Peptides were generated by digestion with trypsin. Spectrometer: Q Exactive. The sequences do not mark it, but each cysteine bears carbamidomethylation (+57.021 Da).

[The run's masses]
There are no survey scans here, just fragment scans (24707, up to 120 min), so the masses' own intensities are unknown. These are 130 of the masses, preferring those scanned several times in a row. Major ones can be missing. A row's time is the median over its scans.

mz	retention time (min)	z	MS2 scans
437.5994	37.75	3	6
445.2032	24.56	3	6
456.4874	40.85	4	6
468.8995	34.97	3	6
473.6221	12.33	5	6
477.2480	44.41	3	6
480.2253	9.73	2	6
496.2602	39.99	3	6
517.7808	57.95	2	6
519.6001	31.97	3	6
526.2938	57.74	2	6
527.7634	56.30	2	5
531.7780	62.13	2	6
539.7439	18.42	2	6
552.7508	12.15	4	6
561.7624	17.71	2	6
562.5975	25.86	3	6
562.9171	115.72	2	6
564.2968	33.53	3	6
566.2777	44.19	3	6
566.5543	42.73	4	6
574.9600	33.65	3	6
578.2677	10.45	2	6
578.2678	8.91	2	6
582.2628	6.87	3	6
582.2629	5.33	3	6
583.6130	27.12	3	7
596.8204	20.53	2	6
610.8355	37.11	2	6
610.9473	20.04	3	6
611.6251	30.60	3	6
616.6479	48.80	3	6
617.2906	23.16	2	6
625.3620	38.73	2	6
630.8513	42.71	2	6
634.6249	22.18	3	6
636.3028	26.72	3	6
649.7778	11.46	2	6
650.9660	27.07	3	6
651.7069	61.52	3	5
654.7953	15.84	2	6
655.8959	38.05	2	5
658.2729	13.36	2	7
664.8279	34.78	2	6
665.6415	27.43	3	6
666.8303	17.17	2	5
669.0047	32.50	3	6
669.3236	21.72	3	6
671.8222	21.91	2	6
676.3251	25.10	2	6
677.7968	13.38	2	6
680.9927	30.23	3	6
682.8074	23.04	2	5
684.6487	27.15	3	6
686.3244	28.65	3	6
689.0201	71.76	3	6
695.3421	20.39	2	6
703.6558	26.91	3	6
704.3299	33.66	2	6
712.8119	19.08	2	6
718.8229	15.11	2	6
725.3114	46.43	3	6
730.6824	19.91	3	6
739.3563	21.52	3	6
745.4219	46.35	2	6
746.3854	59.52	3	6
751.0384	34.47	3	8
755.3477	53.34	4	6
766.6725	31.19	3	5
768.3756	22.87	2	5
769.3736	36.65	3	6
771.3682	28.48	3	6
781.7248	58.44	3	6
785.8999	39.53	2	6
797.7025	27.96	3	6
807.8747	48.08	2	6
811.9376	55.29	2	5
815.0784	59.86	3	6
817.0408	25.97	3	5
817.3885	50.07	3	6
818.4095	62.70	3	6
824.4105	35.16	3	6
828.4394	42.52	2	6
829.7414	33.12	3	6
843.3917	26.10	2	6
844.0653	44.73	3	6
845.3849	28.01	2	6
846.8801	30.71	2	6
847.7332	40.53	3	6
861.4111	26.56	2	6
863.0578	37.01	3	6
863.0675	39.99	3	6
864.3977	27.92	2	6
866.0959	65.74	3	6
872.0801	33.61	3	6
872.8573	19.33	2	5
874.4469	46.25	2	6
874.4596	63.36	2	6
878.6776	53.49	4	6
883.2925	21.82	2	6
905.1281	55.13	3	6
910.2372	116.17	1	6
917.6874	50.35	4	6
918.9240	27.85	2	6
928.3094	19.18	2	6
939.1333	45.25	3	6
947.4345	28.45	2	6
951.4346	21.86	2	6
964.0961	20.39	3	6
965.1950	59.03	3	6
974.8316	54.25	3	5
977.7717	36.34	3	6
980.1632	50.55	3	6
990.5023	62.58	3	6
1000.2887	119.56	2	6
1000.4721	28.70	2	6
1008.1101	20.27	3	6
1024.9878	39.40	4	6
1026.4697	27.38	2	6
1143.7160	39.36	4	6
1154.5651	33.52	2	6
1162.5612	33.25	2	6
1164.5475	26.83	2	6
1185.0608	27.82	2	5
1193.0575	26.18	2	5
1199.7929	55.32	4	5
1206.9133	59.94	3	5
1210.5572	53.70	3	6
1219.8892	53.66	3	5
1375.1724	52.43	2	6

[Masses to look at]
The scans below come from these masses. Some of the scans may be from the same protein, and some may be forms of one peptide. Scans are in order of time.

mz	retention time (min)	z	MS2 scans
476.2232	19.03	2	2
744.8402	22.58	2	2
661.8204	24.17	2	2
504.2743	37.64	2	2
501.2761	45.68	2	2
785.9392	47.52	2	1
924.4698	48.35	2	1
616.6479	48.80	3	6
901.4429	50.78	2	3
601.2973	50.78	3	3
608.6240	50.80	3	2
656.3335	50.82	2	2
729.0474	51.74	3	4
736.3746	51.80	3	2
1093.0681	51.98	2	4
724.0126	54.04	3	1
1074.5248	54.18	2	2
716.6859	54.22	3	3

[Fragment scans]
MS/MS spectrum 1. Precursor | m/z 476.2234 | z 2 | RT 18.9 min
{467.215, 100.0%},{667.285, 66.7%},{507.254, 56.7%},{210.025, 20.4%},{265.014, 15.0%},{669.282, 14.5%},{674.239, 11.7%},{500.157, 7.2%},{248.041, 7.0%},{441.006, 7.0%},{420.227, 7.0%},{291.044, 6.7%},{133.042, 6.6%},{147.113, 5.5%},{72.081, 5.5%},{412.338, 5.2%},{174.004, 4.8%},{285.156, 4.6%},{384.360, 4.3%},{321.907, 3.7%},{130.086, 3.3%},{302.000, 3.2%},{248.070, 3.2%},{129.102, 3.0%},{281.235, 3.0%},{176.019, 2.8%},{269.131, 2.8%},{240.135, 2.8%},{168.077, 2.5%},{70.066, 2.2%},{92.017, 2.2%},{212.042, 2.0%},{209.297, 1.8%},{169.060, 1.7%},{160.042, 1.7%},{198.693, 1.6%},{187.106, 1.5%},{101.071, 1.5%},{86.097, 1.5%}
Ion assignments:
y1 147.113
y3 420.227
y4 507.254
y5 667.285
b3 285.156
y1-H2O 129.102
y1-NH3 130.086
b2-H2O 168.077
b2-NH3 169.060
b6-H2O 674.239
a1 101.071
prec-H2O(2+) 467.215
internal-CS 248.070
immonium V 72.081
immonium L/I 86.097
immonium C(cam) 133.042
First choice: QGVCSCLK - 90%

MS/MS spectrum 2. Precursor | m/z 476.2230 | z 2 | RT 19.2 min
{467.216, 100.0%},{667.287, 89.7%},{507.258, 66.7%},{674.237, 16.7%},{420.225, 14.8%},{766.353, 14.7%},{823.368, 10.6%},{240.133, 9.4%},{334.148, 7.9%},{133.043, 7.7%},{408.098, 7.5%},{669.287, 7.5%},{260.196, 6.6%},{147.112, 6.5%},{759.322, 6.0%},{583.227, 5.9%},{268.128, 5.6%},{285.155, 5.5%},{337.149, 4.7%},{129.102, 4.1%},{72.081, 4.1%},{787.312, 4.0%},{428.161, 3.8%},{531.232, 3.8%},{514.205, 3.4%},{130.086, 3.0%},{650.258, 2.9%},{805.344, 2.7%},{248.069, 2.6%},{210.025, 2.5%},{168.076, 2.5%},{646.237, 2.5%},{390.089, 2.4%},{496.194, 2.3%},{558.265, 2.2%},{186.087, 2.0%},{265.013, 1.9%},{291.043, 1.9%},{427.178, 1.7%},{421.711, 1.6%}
Same precursor as scan 1 and at about the same time. Recurring here: scan 1's b3, y1, y3, y4 and y5.
Ion assignments:
y1 147.112
y2 260.196
y3 420.225
y4 507.258
y5 667.287
y5(2+) 334.148
y6 766.353
b2 186.087
b3 285.155
y1-H2O 129.102
y1-NH3 130.086
y5-NH3 650.258
b2-H2O 168.076
b3-NH3 268.128
b4-H2O 427.178
b4-NH3 428.161
b5-H2O 514.205
b6-H2O 674.237
b7-H2O 787.312
prec-H2O(2+) 467.216
internal-CS 248.069
internal-CSC-H2O 390.089
internal-CSC 408.098
immonium V 72.081
immonium C(cam) 133.043
First choice: QGVCSCLK - 99%

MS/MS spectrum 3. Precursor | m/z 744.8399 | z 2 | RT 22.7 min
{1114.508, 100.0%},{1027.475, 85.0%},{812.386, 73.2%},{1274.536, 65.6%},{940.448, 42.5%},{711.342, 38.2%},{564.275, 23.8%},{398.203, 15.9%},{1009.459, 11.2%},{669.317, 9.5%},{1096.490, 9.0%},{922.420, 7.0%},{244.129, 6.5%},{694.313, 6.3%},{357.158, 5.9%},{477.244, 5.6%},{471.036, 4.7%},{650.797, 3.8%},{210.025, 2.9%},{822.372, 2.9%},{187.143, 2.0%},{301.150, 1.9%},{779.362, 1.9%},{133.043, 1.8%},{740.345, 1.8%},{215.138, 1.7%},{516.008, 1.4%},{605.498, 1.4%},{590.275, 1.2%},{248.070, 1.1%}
Ion assignments:
y4 477.244
y5 564.275
y6 711.342
y7 812.386
y8 940.448
y9 1027.475
y10 1114.508
y11 1274.536
b2 215.138
y6-NH3 694.313
y9-H2O 1009.459
y10-H2O 1096.490
b3-H2O 357.158
a2 187.143
internal-CS 248.070
immonium C(cam) 133.043
First choice: LTCSSQTFSSNTR - 99%

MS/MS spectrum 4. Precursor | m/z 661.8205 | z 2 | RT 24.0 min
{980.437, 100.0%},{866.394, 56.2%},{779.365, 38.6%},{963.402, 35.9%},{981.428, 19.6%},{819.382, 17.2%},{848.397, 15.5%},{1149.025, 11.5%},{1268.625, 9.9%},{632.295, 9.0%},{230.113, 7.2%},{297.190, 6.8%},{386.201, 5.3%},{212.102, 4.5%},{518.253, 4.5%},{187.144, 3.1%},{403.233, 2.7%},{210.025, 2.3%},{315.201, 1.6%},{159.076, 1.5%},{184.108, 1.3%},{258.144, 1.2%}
Ion assignments:
y3 403.233
y4 518.253
y5 632.295
y6 779.365
y7 866.394
y8 980.437
b3 230.113
y2-NH3 258.144
y3-NH3 386.201
y8-NH3 963.402
b3-H2O 212.102
internal-GT 159.076
First choice: AGTLNSFNDQQK - 99%

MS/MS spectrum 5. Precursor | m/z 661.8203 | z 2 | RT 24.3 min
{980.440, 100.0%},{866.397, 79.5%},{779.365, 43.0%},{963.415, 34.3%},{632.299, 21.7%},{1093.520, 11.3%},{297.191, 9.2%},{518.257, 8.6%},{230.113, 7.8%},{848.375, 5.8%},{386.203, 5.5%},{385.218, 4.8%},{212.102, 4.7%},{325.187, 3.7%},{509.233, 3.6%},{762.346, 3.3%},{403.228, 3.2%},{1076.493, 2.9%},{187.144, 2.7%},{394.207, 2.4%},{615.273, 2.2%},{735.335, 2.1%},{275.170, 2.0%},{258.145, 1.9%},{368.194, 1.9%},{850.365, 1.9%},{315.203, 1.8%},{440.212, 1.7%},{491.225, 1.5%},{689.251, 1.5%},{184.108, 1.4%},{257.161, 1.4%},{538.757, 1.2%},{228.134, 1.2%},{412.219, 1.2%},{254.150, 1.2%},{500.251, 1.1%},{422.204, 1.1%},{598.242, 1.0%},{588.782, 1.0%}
Same precursor as scan 4 and at about the same time. Recurring here: scan 4's b3, y3, y4, y5, y6, y7 and y8.
Ion assignments:
y2 275.170
y3 403.228
y4 518.257
y5 632.299
y6 779.365
y7 866.397
y8 980.440
y9 1093.520
b3 230.113
y2-H2O 257.161
y2-NH3 258.145
y3-H2O 385.218
y3-NH3 386.203
y5-NH3 615.273
y6-NH3 762.346
y8-NH3 963.415
y9-NH3 1076.493
y9-NH3(2+) 538.757
y10-H2O(2+) 588.782
b3-H2O 212.102
b4-H2O 325.187
b5-NH3 440.212
internal-LN 228.134
First choice: AGTLNSFNDQQK - 99%

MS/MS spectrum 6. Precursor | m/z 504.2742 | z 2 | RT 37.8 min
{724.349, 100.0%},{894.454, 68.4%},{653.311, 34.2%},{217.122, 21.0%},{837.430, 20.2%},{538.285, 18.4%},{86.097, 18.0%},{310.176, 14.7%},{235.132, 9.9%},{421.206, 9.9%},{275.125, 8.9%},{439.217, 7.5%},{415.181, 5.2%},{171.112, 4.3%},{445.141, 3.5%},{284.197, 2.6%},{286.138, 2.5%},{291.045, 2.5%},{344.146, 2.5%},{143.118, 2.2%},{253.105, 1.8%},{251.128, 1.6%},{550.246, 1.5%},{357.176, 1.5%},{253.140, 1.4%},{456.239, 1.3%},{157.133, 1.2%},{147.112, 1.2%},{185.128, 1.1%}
Ion assignments:
y1 147.112
y2 310.176
y3 439.217
y4 538.285
y5 653.311
y6 724.349
y7 837.430
y8 894.454
b2 171.112
b3 284.197
y3-H2O 421.206
a2 143.118
internal-IA-CO 157.133
internal-IA 185.128
internal-ADV 286.138
internal-DVE 344.146
internal-GIAD 357.176
internal-ADVE 415.181
immonium L/I 86.097
First choice: LGIADVEYK - 99%

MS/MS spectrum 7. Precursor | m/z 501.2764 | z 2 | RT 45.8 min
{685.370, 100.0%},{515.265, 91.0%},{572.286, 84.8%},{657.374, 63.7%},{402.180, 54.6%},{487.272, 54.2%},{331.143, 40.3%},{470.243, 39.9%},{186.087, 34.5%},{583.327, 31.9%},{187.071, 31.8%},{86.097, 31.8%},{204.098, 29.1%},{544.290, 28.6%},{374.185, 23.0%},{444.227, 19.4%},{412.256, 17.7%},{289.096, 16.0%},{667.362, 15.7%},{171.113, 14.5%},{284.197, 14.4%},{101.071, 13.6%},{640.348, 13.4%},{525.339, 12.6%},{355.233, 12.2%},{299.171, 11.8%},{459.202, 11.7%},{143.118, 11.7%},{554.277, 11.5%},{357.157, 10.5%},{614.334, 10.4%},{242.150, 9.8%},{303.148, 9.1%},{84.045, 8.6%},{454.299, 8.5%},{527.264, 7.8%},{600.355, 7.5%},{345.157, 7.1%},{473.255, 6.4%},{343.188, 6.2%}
Ion assignments:
y2 204.098
b3 345.157
b4 402.180
b5 515.265
b7 685.370
y2-H2O 186.087
y2-NH3 187.071
y3-H2O 299.171
b7-H2O 667.362
a4 374.185
a5 487.272
a7 657.374
internal-GII 284.197
internal-ACG 289.096
internal-CGI 331.143
internal-IGLQ 412.256
internal-CGII 444.227
immonium Q-NH3 84.045
immonium L/I 86.097
immonium Q 101.071
First choice: IACGIIGLQG - 99%

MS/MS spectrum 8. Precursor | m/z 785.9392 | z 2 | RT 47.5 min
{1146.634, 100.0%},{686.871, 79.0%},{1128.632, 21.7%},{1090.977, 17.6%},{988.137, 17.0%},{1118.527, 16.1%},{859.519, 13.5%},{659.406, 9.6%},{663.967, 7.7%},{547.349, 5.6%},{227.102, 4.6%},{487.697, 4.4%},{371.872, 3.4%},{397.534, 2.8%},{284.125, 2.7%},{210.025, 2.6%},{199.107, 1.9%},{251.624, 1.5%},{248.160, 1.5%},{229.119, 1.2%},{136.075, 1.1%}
Ion assignments:
y2 248.160
y6 659.406
y8 859.519
y11 1146.634
y13(2+) 686.871
y11-H2O 1128.632
internal-PE-CO 199.107
internal-PE 227.102
internal-PEG 284.125
First choice: VVPEGETSLLQAVTK - 90%

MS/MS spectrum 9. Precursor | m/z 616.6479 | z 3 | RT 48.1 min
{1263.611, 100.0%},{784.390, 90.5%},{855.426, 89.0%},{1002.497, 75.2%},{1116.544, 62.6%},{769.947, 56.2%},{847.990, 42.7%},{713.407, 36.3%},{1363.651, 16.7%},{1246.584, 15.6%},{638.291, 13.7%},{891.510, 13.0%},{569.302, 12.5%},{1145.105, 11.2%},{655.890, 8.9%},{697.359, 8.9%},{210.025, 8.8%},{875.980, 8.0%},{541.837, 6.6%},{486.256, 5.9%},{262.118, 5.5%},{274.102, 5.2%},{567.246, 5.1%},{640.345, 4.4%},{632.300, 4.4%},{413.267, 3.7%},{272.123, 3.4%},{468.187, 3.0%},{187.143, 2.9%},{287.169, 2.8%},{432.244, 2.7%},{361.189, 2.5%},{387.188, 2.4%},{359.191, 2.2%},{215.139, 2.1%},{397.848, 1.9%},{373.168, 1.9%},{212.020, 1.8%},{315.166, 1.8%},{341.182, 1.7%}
Ion assignments:
y4 432.244
y5 569.302
y6 640.345
y7 697.359
y8 784.390
y9 855.426
y10 1002.497
y11 1116.544
y12 1263.611
y12(2+) 632.300
b3 272.123
b4 373.168
b5 486.256
y12-NH3 1246.584
internal-TL-CO 187.143
internal-TL 215.139
internal-FN 262.118
internal-GDT 274.102
internal-GDTL 387.188
First choice: VGDTLVFNFASGAHDVAK - 99%

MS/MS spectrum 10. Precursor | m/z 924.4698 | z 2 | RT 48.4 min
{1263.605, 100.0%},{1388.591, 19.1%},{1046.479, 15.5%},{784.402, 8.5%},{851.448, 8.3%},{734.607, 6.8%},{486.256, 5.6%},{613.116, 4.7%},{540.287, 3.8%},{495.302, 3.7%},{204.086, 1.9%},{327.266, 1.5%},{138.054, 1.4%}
Same neutral mass as scan 9, at another charge and at about the same time. Recurring here: scan 9's b5, y8 and y12.
Ion assignments:
y8 784.402
y12 1263.605
b5 486.256
First choice: VGDTLVFNFASGAHDVAK - 60%

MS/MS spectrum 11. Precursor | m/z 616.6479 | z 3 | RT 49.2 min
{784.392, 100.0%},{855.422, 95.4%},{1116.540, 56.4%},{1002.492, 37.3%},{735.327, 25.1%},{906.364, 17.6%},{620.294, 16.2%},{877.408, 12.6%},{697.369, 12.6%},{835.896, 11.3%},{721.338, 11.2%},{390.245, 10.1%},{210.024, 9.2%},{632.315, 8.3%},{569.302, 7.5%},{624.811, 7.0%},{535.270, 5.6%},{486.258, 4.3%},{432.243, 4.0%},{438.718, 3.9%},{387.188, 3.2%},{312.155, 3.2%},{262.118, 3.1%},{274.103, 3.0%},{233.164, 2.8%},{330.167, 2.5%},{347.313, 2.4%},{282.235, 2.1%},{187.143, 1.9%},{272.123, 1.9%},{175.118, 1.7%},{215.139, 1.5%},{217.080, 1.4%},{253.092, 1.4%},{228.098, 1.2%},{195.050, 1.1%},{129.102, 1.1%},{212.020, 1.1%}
Same precursor as scan 9. Shared peaks include that scan's y4, y5, y7, y8, y9, y10, y11 and y12(2+).
Ion assignments:
y4 432.243
y5 569.302
y7 697.369
y8 784.392
y9 855.422
y10 1002.492
y11 1116.540
y12(2+) 632.315
b3 272.123
b5 486.258
y6-NH3(2+) 312.155
a2 129.102
internal-TL-CO 187.143
internal-TL 215.139
internal-DT 217.080
internal-HD 253.092
internal-FN 262.118
internal-GDT 274.103
internal-DTL 330.167
internal-GDTL 387.188
First choice: VGDTLVFNFASGAHDVAK - 99%

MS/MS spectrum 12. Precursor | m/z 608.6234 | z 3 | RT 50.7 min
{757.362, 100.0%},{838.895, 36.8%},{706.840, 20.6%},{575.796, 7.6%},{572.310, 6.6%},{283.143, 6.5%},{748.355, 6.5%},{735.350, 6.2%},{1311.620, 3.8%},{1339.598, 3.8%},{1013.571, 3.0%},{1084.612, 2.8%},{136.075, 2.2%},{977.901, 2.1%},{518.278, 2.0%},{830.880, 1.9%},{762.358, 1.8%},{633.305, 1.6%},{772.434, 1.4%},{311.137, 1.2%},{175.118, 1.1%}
Ion assignments:
y1 175.118
y5 572.310
y7 772.434
y9 1013.571
y10(2+) 575.796
y11(2+) 633.305
y12(2+) 706.840
y13(2+) 757.362
y14(2+) 838.895
b2 311.137
y13-H2O(2+) 748.355
a2 283.143
immonium Y 136.075
First choice: FYTFDDLQTVSNPVR and a sodium ion in place of a proton (+21.982 Da), position not fixed by the fragments - 90%

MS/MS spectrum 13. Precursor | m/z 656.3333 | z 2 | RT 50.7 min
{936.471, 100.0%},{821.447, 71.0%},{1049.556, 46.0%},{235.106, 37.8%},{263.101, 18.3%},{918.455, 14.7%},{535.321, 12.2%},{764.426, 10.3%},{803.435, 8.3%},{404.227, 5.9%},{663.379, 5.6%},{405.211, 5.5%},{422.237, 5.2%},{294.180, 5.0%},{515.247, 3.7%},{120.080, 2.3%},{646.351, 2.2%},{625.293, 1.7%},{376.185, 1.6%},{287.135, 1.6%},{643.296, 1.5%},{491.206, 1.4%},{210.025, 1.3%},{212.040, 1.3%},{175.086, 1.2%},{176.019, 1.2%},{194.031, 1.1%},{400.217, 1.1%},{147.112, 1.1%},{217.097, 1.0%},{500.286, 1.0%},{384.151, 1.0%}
Ion assignments:
y1 147.112
y2 294.180
y3 422.237
y4 535.321
y5 663.379
y6 764.426
y7 821.447
y8 936.471
y9 1049.556
b2 263.101
b3 376.185
b4 491.206
y3-H2O 404.227
y3-NH3 405.211
y5-NH3 646.351
y7-H2O 803.435
y8-H2O 918.455
a2 235.106
internal-GTQ 287.135
internal-GTQL 400.217
immonium F 120.080
First choice: DFLDGTQLQFK - 99%

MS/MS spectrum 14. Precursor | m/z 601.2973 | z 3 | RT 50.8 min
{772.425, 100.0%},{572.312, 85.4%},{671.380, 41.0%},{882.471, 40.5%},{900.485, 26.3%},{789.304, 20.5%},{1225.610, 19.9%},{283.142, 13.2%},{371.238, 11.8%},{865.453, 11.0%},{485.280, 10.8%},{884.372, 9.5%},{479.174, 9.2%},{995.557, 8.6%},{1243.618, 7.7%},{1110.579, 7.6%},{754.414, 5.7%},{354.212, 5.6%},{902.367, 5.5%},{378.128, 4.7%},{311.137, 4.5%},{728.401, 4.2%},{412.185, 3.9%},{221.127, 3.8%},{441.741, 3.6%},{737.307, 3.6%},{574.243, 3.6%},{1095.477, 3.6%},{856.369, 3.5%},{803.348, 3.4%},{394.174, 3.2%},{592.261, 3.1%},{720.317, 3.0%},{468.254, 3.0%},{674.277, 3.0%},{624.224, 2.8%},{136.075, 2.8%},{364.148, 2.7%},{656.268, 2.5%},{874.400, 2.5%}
Compared with scan 12, the neutral mass is about 21.98 Da lighter. Shared peaks include that scan's b2, y5 and y7.
Ion assignments:
y3 371.238
y4 485.280
y5 572.312
y6 671.380
y7 772.425
y8 900.485
y11 1243.618
b2 311.137
b3 412.185
b5 674.277
b6 789.304
y3-NH3 354.212
y4-NH3 468.254
y7-H2O 754.414
y8-H2O 882.471
y8-H2O(2+) 441.741
y9-H2O 995.557
y10-H2O 1110.579
y11-H2O 1225.610
b3-H2O 394.174
b5-H2O 656.268
b7-H2O 884.372
a2 283.142
internal-TFD 364.148
internal-FDD 378.128
internal-TFDD 479.174
immonium Y 136.075
First choice: FYTFDDLQTVSNPVR - 99%

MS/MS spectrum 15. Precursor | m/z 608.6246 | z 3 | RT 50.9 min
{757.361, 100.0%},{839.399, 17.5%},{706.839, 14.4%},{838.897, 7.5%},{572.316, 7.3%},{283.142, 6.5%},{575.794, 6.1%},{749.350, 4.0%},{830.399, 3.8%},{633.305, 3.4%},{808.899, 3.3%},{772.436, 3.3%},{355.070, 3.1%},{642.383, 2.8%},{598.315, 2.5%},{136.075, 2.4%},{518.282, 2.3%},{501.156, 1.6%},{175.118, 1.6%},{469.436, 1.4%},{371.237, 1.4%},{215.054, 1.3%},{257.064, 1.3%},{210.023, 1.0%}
Same precursor as scan 12 and at about the same time. Recurring here: that scan's y1, y5, y7, y10(2+), y11(2+), y12(2+), y13(2+) and y14(2+).
Ion assignments:
y1 175.118
y3 371.237
y5 572.316
y7 772.436
y10(2+) 575.794
y11(2+) 633.305
y12(2+) 706.839
y13(2+) 757.361
y14(2+) 838.897
a2 283.142
internal-TFDD(+21.98) 501.156
immonium Y 136.075
First choice: FYTFDDLQTVSNPVR, carrying a sodium ion in place of a proton (+21.982 Da) at an undetermined site - 90%

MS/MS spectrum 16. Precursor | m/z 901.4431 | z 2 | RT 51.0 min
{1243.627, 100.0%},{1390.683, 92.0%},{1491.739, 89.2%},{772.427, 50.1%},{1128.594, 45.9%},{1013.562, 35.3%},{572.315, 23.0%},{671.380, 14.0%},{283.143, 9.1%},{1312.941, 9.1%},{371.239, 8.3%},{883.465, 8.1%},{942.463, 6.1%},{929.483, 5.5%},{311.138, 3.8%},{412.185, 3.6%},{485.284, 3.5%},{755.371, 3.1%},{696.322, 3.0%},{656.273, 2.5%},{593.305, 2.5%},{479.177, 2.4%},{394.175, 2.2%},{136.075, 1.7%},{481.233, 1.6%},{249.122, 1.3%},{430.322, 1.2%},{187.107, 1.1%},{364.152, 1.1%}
The same neutral mass as scan 14, in a different charge state and at about the same time. The peaks in common include scan 14's b2, b3, y3, y4, y5, y6, y7 and y11.
Ion assignments:
y3 371.239
y4 485.284
y5 572.315
y6 671.380
y7 772.427
y9 1013.562
y10 1128.594
y11 1243.627
y12 1390.683
y13 1491.739
b2 311.138
b3 412.185
y8-NH3 883.465
b3-H2O 394.175
b5-H2O 656.273
a2 283.143
internal-VS 187.107
internal-TF 249.122
internal-TFD 364.152
internal-TFDD 479.177
immonium Y 136.075
First choice: FYTFDDLQTVSNPVR - 99%

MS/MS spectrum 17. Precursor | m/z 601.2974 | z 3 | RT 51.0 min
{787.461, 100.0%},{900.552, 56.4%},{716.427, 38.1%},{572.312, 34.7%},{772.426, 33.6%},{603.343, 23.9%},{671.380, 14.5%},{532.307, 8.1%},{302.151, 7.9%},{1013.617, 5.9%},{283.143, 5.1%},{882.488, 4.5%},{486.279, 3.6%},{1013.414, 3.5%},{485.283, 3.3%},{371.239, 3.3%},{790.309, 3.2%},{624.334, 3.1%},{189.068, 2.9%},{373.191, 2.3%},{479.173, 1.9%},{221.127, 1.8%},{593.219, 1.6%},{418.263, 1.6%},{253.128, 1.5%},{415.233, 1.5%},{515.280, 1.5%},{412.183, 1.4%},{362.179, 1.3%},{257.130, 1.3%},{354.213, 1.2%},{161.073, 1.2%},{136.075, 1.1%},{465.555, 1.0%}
The same precursor as scan 14 and at about the same time. The peaks in common include that scan's b3, y3, y4, y5, y6 and y7.
Ion assignments:
y3 371.239
y4 485.283
y5 572.312
y6 671.380
y7 772.426
b3 412.183
y3-NH3 354.213
b8-NH3 1013.414
a2 283.143
internal-TFDD 479.173
immonium Y 136.075
First choice: FYTFDDLQTVSNPVR - 90%

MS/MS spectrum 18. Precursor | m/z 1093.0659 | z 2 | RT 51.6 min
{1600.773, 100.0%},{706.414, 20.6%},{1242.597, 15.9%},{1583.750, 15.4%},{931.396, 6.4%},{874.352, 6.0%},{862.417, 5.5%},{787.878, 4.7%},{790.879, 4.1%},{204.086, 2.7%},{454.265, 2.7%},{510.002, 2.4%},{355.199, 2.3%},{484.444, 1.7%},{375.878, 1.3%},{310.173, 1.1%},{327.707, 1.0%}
Ion assignments:
y2 310.173
y6 706.414
y10 1242.597
y14 1600.773
y14-NH3 1583.750
b5-H2O 454.265
First choice: VVTATISGTLYDEEPLSVYK - 60%

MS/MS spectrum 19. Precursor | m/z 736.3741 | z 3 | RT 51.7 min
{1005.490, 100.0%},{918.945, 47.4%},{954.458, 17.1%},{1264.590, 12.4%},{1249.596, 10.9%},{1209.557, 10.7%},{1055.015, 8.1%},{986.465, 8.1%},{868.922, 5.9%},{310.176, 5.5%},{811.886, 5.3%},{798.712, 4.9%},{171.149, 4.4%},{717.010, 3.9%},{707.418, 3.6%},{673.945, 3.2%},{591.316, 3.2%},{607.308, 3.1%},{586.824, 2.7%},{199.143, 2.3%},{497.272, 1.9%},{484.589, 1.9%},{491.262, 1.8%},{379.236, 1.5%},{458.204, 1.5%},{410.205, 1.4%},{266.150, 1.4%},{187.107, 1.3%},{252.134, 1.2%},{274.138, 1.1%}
Ion assignments:
y2 310.176
y8 986.465
y10 1264.590
y14(2+) 811.886
y16(2+) 918.945
y17(2+) 954.458
b2 199.143
a2 171.149
internal-TAT 274.138
First choice: VVTATISGTLYDEEPLSVYK and a sodium ion in place of a proton (+21.982 Da), position not fixed by the fragments - 40%

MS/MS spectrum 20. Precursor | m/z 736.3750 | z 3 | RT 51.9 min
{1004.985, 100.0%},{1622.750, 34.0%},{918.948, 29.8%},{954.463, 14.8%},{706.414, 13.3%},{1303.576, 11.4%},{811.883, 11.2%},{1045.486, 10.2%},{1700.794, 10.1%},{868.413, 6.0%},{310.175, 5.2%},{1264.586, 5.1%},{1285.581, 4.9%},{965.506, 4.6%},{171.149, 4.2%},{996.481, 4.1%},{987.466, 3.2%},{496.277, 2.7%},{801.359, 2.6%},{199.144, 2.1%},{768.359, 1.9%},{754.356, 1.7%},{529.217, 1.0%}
Ion assignments:
y2 310.175
y4 496.277
y6 706.414
y10 1264.586
y13(2+) 768.359
y14 1622.750
y14(2+) 811.883
y15(2+) 868.413
y16(2+) 918.948
y17(2+) 954.463
y18(2+) 1004.985
b2 199.144
y18-NH3(2+) 996.481
a2 171.149
First choice: VVTATISGTLYDEEPLSVYK plus a sodium ion in place of a proton (+21.982 Da), site not determined - 90%

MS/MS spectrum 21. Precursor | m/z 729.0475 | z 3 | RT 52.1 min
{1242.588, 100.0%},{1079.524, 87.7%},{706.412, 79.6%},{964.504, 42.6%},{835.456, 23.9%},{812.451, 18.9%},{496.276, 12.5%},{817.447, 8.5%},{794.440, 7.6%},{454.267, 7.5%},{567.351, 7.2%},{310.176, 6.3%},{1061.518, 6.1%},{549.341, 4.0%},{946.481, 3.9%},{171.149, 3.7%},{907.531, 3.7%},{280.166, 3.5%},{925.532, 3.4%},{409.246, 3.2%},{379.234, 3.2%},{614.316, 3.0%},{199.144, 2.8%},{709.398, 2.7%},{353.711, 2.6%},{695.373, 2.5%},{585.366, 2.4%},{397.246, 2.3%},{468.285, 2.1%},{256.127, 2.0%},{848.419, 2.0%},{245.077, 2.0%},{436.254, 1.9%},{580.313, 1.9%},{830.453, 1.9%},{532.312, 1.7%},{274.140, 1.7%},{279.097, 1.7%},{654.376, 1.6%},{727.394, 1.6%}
Compared with scan 20, this peptide measures about 21.98 Da lighter. Shared peaks include scan 20's b2, y2, y4 and y6. Shifted by that mass: that scan's y10 to 1242.588.
Ion assignments:
y2 310.176
y3 409.246
y4 496.276
y6 706.412
y6(2+) 353.711
y7 835.456
y8 964.504
y9 1079.524
y10 1242.588
b2 199.144
b6 585.366
y7-H2O 817.447
y8-H2O 946.481
y9-H2O 1061.518
y15-H2O(2+) 848.419
b5-H2O 454.267
b6-H2O 567.351
b7-H2O 654.376
b9-H2O 812.451
b10-H2O 925.532
a2 171.149
internal-DE 245.077
internal-TAT-H2O 256.127
internal-TAT 274.140
internal-YD 279.097
internal-PLSV 397.246
First choice: VVTATISGTLYDEEPLSVYK - 99%

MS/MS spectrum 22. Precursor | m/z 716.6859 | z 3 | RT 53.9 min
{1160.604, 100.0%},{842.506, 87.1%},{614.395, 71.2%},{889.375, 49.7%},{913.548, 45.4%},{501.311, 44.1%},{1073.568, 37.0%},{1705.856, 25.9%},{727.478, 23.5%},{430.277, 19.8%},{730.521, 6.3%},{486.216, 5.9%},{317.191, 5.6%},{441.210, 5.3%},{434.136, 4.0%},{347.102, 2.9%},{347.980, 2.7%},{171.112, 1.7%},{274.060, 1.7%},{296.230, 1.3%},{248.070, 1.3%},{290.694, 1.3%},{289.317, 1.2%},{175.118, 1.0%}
Ion assignments:
y1 175.118
y3 317.191
y4 430.277
y5 501.311
y6 614.395
y7 727.478
y8 842.506
y9 913.548
y10 1073.568
y11 1160.604
b2 171.112
b5 486.216
b9 889.375
internal-CS 248.070
internal-DAC 347.102
First choice: AVEDACSGVVSCADILAIAAR - 99%

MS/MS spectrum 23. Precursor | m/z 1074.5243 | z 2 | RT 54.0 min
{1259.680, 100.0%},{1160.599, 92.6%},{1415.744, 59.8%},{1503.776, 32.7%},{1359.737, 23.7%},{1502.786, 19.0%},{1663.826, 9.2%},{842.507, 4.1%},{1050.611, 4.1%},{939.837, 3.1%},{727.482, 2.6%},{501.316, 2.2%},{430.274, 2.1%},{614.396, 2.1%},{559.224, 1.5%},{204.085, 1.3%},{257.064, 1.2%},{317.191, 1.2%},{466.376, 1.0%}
Same neutral mass as scan 22, in a different charge state and at about the same time. Shared peaks include that scan's y3, y4, y5, y6, y7, y8 and y11.
Ion assignments:
y3 317.191
y4 430.274
y5 501.316
y6 614.396
y7 727.482
y8 842.507
y11 1160.599
y12 1259.680
y14 1415.744
y15 1502.786
First choice: AVEDACSGVVSCADILAIAAR - 99%

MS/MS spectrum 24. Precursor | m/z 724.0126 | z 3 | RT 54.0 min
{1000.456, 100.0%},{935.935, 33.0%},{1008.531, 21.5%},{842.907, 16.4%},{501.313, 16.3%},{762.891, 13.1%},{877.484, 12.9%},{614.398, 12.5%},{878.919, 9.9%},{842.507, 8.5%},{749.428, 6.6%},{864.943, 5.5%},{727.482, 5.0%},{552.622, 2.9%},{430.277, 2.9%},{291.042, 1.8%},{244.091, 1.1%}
Ion assignments:
y4 430.277
y5 501.313
y6 614.398
y7 727.482
y15(2+) 762.891
y16(2+) 842.907
y18(2+) 935.935
y19(2+) 1000.456
First choice: AVEDACSGVVSCADILAIAAR with a sodium ion in place of a proton (+21.982 Da); the site is not settled - 40%

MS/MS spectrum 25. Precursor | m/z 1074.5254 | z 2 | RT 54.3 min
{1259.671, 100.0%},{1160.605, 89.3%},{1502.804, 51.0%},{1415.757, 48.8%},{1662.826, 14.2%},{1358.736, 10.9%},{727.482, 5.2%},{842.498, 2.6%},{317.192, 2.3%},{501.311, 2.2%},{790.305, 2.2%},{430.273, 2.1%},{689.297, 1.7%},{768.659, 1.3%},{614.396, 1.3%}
The same neutral mass as scan 22, in a different charge state and at about the same time. Shared peaks include scan 22's y3, y4, y5, y6, y7, y8 and y11.
Ion assignments:
y3 317.192
y4 430.273
y5 501.311
y6 614.396
y7 727.482
y8 842.498
y11 1160.605
y12 1259.671
y13 1358.736
y14 1415.757
y15 1502.804
y16 1662.826
b8 790.305
First choice: AVEDACSGVVSCADILAIAAR - 99%

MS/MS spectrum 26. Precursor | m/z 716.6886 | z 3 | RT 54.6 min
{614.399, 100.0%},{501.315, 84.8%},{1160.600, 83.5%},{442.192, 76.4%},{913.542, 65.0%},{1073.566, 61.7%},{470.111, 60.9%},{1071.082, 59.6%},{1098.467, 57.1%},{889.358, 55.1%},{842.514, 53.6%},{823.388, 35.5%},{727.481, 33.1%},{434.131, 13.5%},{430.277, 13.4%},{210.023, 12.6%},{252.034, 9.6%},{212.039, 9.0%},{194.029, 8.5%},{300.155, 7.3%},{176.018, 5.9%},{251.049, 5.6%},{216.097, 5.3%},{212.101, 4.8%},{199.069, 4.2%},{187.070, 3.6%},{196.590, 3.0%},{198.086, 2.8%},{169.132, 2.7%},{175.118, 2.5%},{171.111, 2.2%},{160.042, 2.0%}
Same neutral mass as scan 25, at another charge and at about the same time. The peaks in common include scan 25's y4, y5, y6, y7, y8 and y11.
Ion assignments:
y1 175.118
y4 430.277
y5 501.315
y6 614.399
y7 727.481
y8 842.514
y9 913.542
y10 1073.566
y11 1160.600
b2 171.111
b3 300.155
b9 889.358
internal-DA 187.070
internal-DACS 434.131
First choice: AVEDACSGVVSCADILAIAAR - 99%

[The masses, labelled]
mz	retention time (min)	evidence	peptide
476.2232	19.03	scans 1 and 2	QGVCSCLK
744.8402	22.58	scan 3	LTCSSQTFSSNTR
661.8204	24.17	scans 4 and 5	AGTLNSFNDQQK
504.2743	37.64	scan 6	LGIADVEYK
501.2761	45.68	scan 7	IACGIIGLQG
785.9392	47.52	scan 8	VVPEGETSLLQAVTK
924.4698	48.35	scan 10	VGDTLVFNFASGAHDVAK (uncertain)
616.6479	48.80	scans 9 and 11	VGDTLVFNFASGAHDVAK
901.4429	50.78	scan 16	FYTFDDLQTVSNPVR
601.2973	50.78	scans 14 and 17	FYTFDDLQTVSNPVR
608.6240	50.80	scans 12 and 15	FYTFDDLQTVSNPVR and a sodium ion in place of a proton (+21.982 Da), position not fixed by the fragments
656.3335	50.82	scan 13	DFLDGTQLQFK
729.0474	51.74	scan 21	VVTATISGTLYDEEPLSVYK
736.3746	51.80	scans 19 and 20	VVTATISGTLYDEEPLSVYK + a sodium ion in place of a proton (+21.982 Da) (site open)
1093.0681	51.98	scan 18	VVTATISGTLYDEEPLSVYK (uncertain)
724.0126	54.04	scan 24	AVEDACSGVVSCADILAIAAR and a sodium ion in place of a proton (+21.982 Da), position not fixed by the fragments (only a guess)
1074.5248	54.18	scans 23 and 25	AVEDACSGVVSCADILAIAAR
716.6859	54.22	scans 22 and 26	AVEDACSGVVSCADILAIAAR